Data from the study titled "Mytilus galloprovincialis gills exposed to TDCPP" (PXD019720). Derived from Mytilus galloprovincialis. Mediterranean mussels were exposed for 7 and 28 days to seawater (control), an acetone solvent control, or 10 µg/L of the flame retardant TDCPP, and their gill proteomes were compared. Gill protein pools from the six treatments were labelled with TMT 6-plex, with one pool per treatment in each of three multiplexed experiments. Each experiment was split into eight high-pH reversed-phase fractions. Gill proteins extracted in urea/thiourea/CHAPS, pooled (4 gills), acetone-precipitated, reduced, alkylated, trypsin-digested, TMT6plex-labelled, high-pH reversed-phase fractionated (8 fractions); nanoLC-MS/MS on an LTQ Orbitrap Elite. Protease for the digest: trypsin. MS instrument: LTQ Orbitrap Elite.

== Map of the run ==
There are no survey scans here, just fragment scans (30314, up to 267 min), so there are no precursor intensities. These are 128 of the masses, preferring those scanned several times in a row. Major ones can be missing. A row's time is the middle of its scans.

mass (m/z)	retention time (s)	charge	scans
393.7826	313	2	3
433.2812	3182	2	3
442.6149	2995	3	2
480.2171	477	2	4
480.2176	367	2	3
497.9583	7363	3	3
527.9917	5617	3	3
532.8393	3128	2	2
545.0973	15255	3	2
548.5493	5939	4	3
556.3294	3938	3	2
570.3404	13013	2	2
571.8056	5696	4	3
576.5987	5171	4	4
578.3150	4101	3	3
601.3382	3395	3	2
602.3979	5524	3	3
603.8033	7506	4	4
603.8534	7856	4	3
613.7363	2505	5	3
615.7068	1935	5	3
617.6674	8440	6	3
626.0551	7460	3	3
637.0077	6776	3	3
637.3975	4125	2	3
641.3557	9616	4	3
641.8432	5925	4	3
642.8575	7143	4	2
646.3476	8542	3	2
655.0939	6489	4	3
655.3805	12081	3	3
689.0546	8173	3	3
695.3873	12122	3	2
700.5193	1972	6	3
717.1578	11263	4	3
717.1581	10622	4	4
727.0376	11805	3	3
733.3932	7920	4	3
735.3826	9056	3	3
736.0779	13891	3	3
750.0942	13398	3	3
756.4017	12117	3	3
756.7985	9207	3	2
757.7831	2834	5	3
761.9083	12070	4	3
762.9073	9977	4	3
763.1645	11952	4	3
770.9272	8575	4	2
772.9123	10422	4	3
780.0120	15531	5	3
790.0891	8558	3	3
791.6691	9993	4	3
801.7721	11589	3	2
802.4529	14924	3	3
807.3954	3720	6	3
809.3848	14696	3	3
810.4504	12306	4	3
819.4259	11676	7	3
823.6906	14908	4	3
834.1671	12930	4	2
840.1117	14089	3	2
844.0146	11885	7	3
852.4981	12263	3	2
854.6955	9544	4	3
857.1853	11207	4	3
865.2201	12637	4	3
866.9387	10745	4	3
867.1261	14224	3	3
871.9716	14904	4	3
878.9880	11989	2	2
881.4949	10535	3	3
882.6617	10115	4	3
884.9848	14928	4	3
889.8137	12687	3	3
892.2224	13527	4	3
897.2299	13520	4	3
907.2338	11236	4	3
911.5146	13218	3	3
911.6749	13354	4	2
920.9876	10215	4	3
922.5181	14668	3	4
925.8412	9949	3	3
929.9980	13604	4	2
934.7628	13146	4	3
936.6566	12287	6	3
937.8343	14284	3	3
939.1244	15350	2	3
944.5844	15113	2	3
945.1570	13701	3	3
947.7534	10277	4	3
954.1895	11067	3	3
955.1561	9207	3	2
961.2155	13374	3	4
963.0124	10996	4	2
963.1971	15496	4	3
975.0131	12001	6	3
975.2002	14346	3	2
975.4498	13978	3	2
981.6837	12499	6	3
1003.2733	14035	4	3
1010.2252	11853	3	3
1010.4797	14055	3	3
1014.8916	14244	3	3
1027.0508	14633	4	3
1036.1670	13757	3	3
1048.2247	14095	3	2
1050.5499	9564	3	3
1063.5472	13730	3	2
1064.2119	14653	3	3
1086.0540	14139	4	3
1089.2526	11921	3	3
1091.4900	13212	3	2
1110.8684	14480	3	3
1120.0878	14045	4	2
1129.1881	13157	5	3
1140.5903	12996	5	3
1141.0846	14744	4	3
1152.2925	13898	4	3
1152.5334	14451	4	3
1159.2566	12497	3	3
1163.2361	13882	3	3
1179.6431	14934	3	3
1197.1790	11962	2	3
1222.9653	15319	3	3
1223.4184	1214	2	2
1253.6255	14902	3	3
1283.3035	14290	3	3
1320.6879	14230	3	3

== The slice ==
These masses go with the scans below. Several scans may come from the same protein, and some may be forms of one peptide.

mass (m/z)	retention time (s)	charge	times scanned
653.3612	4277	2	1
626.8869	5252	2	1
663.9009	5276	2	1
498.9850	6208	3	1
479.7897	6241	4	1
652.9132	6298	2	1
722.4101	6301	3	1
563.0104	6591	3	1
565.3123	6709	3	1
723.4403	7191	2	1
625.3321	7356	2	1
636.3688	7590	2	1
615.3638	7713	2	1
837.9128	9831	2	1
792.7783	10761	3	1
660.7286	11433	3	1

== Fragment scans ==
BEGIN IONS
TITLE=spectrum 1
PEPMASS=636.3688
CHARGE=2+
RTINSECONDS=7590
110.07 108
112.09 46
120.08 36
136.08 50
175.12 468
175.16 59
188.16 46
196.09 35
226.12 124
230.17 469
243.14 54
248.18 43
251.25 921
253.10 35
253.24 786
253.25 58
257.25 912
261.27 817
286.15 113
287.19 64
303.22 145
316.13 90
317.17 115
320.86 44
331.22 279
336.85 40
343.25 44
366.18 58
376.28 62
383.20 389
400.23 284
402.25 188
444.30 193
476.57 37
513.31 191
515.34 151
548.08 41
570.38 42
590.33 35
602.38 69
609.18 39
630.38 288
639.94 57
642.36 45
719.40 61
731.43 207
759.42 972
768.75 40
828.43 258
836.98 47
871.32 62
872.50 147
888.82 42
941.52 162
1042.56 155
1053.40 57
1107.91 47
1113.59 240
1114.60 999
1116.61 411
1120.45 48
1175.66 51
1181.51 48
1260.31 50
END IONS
Fragment assignments: y1+ (175.12), y3+ (400.23), y4+ (513.31), y5+ (642.36), y6+ (828.43), y7+ (941.52), b1+ (331.22), b2+ (444.30), b3+ (630.38), b4+ (759.42), b5+ (872.50), y2-NH3+ (286.15), y3-NH3+ (383.20), a1+ (303.22), a3+ (602.38), a4+ (731.43), imm R-NH3 (112.09), whole tag (230.17)
Peptide call: (tmt)-TIWEIPQR
Assignment confidence: high, 99%
Protein: mitogen-activated protein kinase (V9P9M1)

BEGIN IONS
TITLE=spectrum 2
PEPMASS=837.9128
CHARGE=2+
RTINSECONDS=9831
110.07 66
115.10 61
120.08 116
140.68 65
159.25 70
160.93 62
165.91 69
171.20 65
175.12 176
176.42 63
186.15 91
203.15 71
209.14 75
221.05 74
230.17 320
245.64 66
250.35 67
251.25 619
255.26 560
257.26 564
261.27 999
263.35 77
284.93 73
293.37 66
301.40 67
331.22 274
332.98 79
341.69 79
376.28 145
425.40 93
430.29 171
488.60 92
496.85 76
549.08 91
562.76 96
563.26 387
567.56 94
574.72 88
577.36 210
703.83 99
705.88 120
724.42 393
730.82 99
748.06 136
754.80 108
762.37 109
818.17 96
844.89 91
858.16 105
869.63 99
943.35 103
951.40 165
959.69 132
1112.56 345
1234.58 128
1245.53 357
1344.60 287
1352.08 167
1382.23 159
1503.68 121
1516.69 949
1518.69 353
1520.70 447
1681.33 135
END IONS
Fragment assignments: y1+ (175.12), y4+ (563.26), y7+ (951.40), y9+ (1245.53), y10+ (1344.60), b1+ (331.22), b2+ (430.29), b3+ (577.36), b4+ (724.42), b7+ (1112.56), imm F (120.08), whole tag (230.17)
Peptide call: (tmt)-TVFFLC(cam)DMQER
Assignment confidence: high, 99%
Protein: DNA helicase MCM9 (MGAL_10B007533, A0A8B6C0A4)

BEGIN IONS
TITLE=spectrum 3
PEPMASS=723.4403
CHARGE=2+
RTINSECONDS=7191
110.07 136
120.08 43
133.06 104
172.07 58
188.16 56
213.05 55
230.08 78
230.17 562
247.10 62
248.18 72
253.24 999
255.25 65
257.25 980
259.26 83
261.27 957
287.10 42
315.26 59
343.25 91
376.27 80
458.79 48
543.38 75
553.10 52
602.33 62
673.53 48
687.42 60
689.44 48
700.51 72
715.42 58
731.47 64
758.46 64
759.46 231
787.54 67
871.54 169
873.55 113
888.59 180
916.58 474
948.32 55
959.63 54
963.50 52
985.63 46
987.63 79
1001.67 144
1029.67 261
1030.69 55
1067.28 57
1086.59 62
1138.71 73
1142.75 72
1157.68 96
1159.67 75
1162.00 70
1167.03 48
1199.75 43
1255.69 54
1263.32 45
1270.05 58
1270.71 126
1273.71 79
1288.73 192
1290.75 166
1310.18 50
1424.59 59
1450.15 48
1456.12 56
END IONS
Fragment assignments: y1+ (133.06), y2+ (247.10), b1+ (343.25), b2+ (700.51), b3+ (787.54), b4+ (916.58), b4++ (458.79), b5+ (1029.67), b6+ (1142.75), y2-NH3+ (230.08), y3-NH3+ (287.10), y8-NH3+ (1086.59), a1+ (315.26), a4+ (888.59), a5+ (1001.67), whole tag (230.17)
Peptide call: (tmt)-LK(tmt)SELLGNN
Assignment confidence: high, 99%
Protein: Cilia- and flagella-associated protein 36 (MGAL_10B016340, A0A8B6C0Q6)

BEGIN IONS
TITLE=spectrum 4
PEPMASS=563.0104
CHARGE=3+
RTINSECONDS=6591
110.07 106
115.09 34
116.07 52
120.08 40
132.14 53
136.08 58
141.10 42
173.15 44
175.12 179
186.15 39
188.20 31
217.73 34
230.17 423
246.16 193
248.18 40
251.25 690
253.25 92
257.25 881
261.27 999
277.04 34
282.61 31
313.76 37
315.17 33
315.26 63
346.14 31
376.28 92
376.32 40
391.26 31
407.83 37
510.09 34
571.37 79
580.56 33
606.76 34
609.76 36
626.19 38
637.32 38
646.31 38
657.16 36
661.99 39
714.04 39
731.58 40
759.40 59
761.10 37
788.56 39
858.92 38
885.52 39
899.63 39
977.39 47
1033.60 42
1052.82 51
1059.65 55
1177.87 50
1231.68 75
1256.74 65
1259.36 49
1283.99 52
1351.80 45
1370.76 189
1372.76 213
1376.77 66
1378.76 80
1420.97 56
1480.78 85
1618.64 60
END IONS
Fragment assignments: y1+ (175.12), y2+ (246.16), y6+ (646.31), y7+ (759.40), y9+ (1231.68), b3+ (571.37), a1+ (315.26), whole tag (230.17)
Peptide call: (tmt)-LLDK(tmt)ISSPEAR
Assignment confidence: medium, 75%
Protein: mitogen-activated protein kinase (V9P9M1), if the peptide is right

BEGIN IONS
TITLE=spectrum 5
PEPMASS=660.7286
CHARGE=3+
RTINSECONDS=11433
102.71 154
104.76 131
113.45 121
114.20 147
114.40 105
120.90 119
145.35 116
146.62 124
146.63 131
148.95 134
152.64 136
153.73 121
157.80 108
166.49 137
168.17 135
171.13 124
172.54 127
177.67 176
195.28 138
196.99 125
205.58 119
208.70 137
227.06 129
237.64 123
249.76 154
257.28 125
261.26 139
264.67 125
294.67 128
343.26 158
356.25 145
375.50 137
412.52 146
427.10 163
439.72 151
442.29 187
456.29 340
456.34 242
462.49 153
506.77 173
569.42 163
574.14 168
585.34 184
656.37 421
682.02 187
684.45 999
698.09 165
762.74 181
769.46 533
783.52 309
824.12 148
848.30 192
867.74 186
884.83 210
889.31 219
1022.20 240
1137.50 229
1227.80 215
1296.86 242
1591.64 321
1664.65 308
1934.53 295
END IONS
Fragment assignments: y4+ (456.29), y5+ (585.34), y6+ (656.37), y7+ (769.46), b1+ (343.26), b2+ (456.34), b3+ (569.42), b4+ (684.45), b5+ (783.52)
Peptide call: (tmt)-LILDVGSGGGIIAEPLAR
Assignment confidence: high, 99%
Protein: Ubiquinone biosynthesis O-methyltransferase, mitochondrial (MGAL_10B026413, A0A8B6CP59)

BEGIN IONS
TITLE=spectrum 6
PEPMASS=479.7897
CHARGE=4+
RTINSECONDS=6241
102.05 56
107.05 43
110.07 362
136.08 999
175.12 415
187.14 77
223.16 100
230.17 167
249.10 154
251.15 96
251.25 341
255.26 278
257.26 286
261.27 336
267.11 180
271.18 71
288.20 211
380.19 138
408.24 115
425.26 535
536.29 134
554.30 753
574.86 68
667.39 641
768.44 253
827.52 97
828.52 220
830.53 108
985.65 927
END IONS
Fragment assignments: y1+ (175.12), y2+ (288.20), y3+ (425.26), y4+ (554.30), y5+ (667.39), y6+ (768.44), b5+ (985.65), b6++ (574.86), y2-NH3+ (271.18), y3-NH3+ (408.24), y4-H2O+ (536.29), HI-CO internal (223.16), EH-H2O internal (249.10), HI internal (251.15), EH internal (267.11), LEH internal (380.19), imm E (102.05), imm H (110.07), imm Y (136.08), whole tag (230.17)
Peptide call: (tmt)-K(tmt)VIADYTLEHIR
Assignment confidence: high, 99%
Protein: Transglutaminase-like domain-containing protein (MGAL_10B060669, A0A8B6EUR9)

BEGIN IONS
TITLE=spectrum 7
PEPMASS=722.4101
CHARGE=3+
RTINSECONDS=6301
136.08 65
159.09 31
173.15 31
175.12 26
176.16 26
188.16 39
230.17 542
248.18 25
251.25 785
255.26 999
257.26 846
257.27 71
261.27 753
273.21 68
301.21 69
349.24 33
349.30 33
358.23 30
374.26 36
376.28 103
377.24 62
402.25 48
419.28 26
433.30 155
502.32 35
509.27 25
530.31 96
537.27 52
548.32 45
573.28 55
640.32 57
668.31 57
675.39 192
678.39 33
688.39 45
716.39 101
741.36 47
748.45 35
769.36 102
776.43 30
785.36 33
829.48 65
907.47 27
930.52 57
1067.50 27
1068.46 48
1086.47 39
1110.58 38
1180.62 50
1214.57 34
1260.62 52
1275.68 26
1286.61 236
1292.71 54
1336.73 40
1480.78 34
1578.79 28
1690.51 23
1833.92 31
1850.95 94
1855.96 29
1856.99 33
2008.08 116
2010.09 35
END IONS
Fragment assignments: y1+ (376.28), y2+ (433.30), y3+ (548.32), b1+ (301.21), b2+ (402.25), b3+ (530.31), b4+ (716.39), b5+ (829.48), b6+ (930.52), a1+ (273.21), a2+ (374.26), a3+ (502.32), a4+ (688.39), imm W (159.09), whole tag (230.17)
Peptide call: (tmt)-ATQWLTSQDK(tmt)DGK(tmt)
Assignment confidence: fairly high, 90%
Protein: Uncharacterized protein (MGAL_10B054159, A0A8B6EHR8)

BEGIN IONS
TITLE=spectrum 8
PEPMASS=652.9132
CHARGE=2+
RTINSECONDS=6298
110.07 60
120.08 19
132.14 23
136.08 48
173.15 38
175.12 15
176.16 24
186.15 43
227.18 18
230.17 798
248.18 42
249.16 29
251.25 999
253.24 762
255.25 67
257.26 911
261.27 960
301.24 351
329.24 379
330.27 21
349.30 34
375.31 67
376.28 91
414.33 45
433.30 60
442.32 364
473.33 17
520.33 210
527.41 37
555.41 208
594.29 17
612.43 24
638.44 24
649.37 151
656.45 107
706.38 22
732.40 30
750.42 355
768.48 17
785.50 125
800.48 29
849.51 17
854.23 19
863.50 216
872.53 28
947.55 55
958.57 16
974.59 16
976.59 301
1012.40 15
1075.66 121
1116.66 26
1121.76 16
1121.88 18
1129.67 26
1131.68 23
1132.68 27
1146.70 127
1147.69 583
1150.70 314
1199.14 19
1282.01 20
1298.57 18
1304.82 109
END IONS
Fragment assignments: y1+ (376.28), y2+ (433.30), y3+ (520.33), y4+ (649.37), y5+ (750.42), y6+ (863.50), y7+ (976.59), b1+ (329.24), b2+ (442.32), b3+ (555.41), b4+ (656.45), b5+ (785.50), b6+ (872.53), y5-H2O+ (732.40), y7-H2O+ (958.57), a1+ (301.24), a2+ (414.33), a3+ (527.41), precursor+ (1304.82), whole tag (230.17)
Peptide call: (tmt)-VLLTESGK(tmt)
Assignment confidence: high, 99%
Protein: p24 family protein gamma-2 (MGAL_10B015914, A0A8B6CDR8)

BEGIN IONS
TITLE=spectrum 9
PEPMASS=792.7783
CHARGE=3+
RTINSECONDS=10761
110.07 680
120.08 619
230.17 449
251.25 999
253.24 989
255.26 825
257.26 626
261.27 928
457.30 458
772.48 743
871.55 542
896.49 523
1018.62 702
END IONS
Fragment assignments: y5+ (896.49), b2+ (457.30), b5+ (772.48), b6+ (871.55), b7+ (1018.62), imm H (110.07), imm F (120.08), whole tag (230.17)
Peptide call: (tmt)-NILTTVFPIHDDEYLK(tmt)
Assignment confidence: fairly high, 90%
Protein: Anoctamin (MGAL_10B083711, A0A8B6EG45)

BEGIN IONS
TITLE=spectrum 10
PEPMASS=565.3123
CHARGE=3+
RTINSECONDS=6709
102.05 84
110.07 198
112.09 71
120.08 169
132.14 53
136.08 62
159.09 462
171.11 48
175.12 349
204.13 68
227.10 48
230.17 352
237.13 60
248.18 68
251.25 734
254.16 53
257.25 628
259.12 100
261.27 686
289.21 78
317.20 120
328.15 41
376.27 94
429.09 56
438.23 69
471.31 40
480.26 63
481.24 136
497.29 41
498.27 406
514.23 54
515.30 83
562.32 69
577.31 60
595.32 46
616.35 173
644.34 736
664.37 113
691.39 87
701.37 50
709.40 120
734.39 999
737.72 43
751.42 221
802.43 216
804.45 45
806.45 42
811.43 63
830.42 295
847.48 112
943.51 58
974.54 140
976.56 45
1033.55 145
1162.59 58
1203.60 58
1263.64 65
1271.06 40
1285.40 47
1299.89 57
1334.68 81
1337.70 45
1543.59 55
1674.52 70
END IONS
Fragment assignments: y1+ (175.12), y4+ (498.27), y6+ (751.42), b1+ (317.20), b3+ (515.30), b4+ (644.34), b5+ (830.42), b6+ (943.51), y4-H2O+ (480.26), y4-NH3+ (481.24), y6-NH3+ (734.39), y7-NH3+ (847.48), y8-NH3+ (1033.55), y9-NH3+ (1162.59), y10-NH3+ (1263.64), b3-H2O+ (497.29), a1+ (289.21), a4+ (616.35), a5+ (802.43), PE internal (227.10), PR internal (254.16), PTE internal (328.15), PTEW internal (514.23), PRPPE internal (577.31), imm E (102.05), imm R-NH3 (112.09), imm W (159.09), whole tag (230.17)
Peptide call: (tmt)-SPTEWIPRPPER
Assignment confidence: high, 99%
Protein: Lissencephaly-1 homolog (MGAL_10B066324, A0A8B6GU85)

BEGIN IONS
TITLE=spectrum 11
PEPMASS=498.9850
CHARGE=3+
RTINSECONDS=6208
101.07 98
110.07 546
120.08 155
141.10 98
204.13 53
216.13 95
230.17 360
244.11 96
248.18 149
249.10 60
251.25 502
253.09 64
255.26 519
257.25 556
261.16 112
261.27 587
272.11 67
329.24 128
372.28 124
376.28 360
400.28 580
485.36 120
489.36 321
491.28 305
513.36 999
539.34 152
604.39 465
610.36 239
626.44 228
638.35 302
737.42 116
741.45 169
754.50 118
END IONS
Fragment assignments: y1+ (376.28), y2+ (489.36), y3+ (604.39), y4+ (741.45), b1+ (329.24), b2+ (400.28), b3+ (513.36), b4+ (626.44), b5+ (754.50), y7-H2O++ (539.34), a2+ (372.28), a3+ (485.36), HD internal (253.09), imm Q (101.07), imm H (110.07), whole tag (230.17)
Peptide call: (tmt)-VALIQHDLK(tmt)
Assignment confidence: high, 99%
Protein: non-specific serine/threonine protein kinase (MGAL_10B030722, A0A8B6GUF9)

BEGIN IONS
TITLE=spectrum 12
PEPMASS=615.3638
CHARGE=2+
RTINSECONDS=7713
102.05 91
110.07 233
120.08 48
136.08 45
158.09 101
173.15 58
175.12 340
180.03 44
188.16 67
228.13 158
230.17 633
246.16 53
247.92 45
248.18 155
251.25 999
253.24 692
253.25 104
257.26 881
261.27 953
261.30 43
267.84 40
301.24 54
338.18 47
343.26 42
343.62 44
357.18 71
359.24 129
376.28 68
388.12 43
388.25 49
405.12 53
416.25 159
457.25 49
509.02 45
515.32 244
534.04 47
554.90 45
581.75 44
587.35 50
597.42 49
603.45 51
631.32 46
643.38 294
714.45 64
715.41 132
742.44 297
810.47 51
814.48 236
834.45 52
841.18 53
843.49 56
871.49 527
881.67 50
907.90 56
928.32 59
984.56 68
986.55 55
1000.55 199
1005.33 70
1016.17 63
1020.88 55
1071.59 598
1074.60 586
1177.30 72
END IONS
Fragment assignments: y1+ (175.12), y2+ (246.16), y3+ (359.24), y5+ (587.35), y6+ (715.41), y7+ (814.48), b1+ (416.25), b2+ (515.32), b3+ (643.38), b4+ (742.44), b5+ (871.49), b6+ (984.56), y1-NH3+ (158.09), a1+ (388.25), a4+ (714.45), a5+ (843.49), QVE internal (357.18), imm E (102.05), whole tag (230.17)
Peptide call: (tmt)-WVQVELAR
Assignment confidence: high, 99%
Protein: Anoctamin (MGAL_10B083711, A0A8B6EG45)

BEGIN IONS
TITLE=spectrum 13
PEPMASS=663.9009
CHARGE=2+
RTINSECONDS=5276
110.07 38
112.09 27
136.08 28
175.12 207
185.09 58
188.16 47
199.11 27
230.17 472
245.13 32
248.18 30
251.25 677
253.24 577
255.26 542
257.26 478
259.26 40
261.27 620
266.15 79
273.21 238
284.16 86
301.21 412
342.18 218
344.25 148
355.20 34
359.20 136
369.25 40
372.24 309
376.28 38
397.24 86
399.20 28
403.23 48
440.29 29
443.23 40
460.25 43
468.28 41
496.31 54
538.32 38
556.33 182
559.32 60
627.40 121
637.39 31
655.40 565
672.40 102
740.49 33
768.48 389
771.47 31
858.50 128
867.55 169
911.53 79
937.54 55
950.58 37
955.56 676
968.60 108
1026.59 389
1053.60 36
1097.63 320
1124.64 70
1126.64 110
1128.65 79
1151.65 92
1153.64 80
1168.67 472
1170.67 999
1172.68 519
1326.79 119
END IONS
Fragment assignments: y1+ (175.12), y3+ (359.20), y4+ (460.25), y5+ (559.32), y6+ (672.40), y7+ (771.47), y8+ (858.50), y9+ (955.56), y10+ (1026.59), b1+ (301.21), b2+ (372.24), b4+ (556.33), b5+ (655.40), b6+ (768.48), b7+ (867.55), b8+ (968.60), y2-NH3+ (245.13), y3-NH3+ (342.18), y4-NH3+ (443.23), y9-H2O+ (937.54), b4-H2O+ (538.32), b5-H2O+ (637.39), b8-H2O+ (950.58), a1+ (273.21), a2+ (344.25), a5+ (627.40), a6+ (740.49), precursor+ (1326.79), PSV-H2O internal (266.15), PSV internal (284.16), APSV internal (355.20), PSVI internal (397.24), PSVIV internal (496.31), imm R-NH3 (112.09), whole tag (230.17)
Peptide call: (tmt)-AAPSVIVTPSR
Assignment confidence: high, 99%
Protein: Cilia- and flagella-associated protein 36 (MGAL_10B016340, A0A8B6C0Q6)

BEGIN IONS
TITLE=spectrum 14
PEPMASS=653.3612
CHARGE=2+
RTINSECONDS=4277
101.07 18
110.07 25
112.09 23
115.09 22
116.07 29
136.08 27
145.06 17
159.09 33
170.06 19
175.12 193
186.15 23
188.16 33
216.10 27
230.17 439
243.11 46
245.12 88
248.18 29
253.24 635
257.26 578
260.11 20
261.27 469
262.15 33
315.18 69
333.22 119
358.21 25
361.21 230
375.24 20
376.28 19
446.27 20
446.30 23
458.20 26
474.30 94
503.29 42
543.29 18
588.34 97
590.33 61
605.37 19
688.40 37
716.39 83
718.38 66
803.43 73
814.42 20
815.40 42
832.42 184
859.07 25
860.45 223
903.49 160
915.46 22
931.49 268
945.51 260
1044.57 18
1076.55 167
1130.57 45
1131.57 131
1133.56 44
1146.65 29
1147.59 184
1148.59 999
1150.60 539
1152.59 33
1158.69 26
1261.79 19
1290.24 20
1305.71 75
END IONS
Fragment assignments: y1+ (175.12), y2+ (262.15), y3+ (375.24), y4+ (446.27), y5+ (503.29), y6+ (590.33), y7+ (718.38), y8+ (832.42), y9+ (945.51), b1+ (361.21), b2+ (474.30), b3+ (588.34), b4+ (716.39), b5+ (803.43), b6+ (860.45), b7+ (931.49), b8+ (1044.57), y2-NH3+ (245.12), y3-NH3+ (358.21), y8-H2O+ (814.42), y8-NH3+ (815.40), a1+ (333.22), a2+ (446.30), a4+ (688.40), a7+ (903.49), precursor+ (1305.71), SGA internal (216.10), imm Q (101.07), imm R-NH3 (112.09), whole tag (230.17)
Peptide call: (tmt)-MINQSGAISR
Assignment confidence: high, 99%
Protein: a variant or close relative of Prostaglandin-H2 D-isomerase / glutathione transferase (MGAL_10B038713, A0A8B6HD59)

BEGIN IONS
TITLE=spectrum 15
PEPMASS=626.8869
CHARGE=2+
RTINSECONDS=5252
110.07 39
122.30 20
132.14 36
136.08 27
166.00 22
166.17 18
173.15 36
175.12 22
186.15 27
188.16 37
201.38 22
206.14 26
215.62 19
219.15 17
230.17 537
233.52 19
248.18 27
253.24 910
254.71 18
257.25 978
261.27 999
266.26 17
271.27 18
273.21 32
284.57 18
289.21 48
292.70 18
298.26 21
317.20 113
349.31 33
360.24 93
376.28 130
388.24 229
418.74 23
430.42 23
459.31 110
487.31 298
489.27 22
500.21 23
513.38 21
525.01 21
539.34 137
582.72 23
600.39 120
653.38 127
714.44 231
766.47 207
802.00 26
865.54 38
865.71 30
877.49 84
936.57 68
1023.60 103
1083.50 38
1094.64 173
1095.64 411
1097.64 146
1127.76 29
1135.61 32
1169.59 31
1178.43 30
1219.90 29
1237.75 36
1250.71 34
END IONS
Fragment assignments: y1+ (376.28), y2+ (539.34), y3+ (653.38), y4+ (766.47), y5+ (865.54), y6+ (936.57), b1+ (317.20), b2+ (388.24), b3+ (487.31), b4+ (600.39), b5+ (714.44), b6+ (877.49), a1+ (289.21), a2+ (360.24), a3+ (459.31), imm Y (136.08), whole tag (230.17)
Peptide call: (tmt)-SAVINYK(tmt)
Assignment confidence: high, 99%
Protein: non-specific serine/threonine protein kinase (MGAL_10B030722, A0A8B6GUF9)

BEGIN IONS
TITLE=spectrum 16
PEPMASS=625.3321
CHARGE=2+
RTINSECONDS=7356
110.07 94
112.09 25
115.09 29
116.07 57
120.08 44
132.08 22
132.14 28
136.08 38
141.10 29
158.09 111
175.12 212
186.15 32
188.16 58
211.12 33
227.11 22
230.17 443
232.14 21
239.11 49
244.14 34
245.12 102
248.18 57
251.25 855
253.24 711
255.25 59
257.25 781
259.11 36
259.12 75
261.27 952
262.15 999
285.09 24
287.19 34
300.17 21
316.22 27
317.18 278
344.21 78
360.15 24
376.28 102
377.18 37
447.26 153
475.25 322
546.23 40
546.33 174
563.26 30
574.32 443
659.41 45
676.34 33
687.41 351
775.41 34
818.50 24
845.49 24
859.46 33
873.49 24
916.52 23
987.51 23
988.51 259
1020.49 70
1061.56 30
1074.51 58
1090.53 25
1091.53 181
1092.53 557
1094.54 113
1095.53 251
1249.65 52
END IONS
Fragment assignments: y1+ (175.12), y2+ (262.15), y3+ (377.18), y4+ (563.26), y5+ (676.34), y6+ (775.41), b1+ (287.19), b2+ (344.21), b3+ (475.25), b4+ (574.32), b5+ (687.41), b6+ (873.49), b7+ (988.51), y1-NH3+ (158.09), y2-H2O+ (244.14), y2-NH3+ (245.12), y3-NH3+ (360.15), y4-NH3+ (546.23), a2+ (316.22), a3+ (447.26), a4+ (546.33), a5+ (659.41), a6+ (845.49), precursor+ (1249.65), imm R-NH3 (112.09), whole tag (230.17)
Peptide call: (tmt)-GGMVLWDSR
Assignment confidence: high, 99%
Protein: Uncharacterized protein (MGAL_10B074170, A0A8B6G3A9)

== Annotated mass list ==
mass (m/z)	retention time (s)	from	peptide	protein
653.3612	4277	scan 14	(tmt)-MINQSGAISR	a variant or close relative of Prostaglandin-H2 D-isomerase / glutathione transferase (A0A8B6HD59)
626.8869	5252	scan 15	(tmt)-SAVINYK(tmt)	non-specific serine/threonine protein kinase (A0A8B6GUF9)
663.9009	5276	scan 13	(tmt)-AAPSVIVTPSR	Cilia- and flagella-associated protein 36 (A0A8B6C0Q6)
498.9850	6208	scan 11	(tmt)-VALIQHDLK(tmt)	non-specific serine/threonine protein kinase (A0A8B6GUF9)
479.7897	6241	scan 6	(tmt)-K(tmt)VIADYTLEHIR	Transglutaminase-like domain-containing protein (A0A8B6EUR9)
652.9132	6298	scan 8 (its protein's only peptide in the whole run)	(tmt)-VLLTESGK(tmt)	p24 family protein gamma-2 (A0A8B6CDR8) (rests on one peptide)
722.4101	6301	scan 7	(tmt)-ATQWLTSQDK(tmt)DGK(tmt)	Uncharacterized protein (A0A8B6EHR8)
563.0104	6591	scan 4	(tmt)-LLDK(tmt)ISSPEAR (uncertain)	mitogen-activated protein kinase (V9P9M1), if the peptide is right
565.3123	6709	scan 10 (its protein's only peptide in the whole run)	(tmt)-SPTEWIPRPPER	Lissencephaly-1 homolog (A0A8B6GU85) (rests on one peptide)
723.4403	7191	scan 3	(tmt)-LK(tmt)SELLGNN	Cilia- and flagella-associated protein 36 (A0A8B6C0Q6)
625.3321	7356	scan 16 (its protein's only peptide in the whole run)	(tmt)-GGMVLWDSR	Uncharacterized protein (A0A8B6G3A9) (rests on one peptide)
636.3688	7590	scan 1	(tmt)-TIWEIPQR	mitogen-activated protein kinase (V9P9M1)
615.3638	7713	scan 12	(tmt)-WVQVELAR	Anoctamin (A0A8B6EG45)
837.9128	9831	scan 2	(tmt)-TVFFLC(cam)DMQER	DNA helicase MCM9 (A0A8B6C0A4)
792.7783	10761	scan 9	(tmt)-NILTTVFPIHDDEYLK(tmt)	Anoctamin (A0A8B6EG45)
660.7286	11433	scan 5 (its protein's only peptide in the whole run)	(tmt)-LILDVGSGGGIIAEPLAR	Ubiquinone biosynthesis O-methyltransferase, mitochondrial (A0A8B6CP59) (rests on one peptide)

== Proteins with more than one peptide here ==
- Scans 3 and 13: 2 peptides of Cilia- and flagella-associated protein 36 (MGAL_10B016340, A0A8B6C0Q6). These scans cover residues 267-277 and 394-402 of its 402 residues.
- Scans 9 and 12: 2 peptides of Anoctamin (MGAL_10B083711, A0A8B6EG45). These scans cover residues 145-160 and 612-619 of its 657 residues.
- Scans 11 and 15: 2 peptides of non-specific serine/threonine protein kinase (MGAL_10B030722, A0A8B6GUF9). These scans cover residues 479-487 and 1230-1236 of its 1372 residues.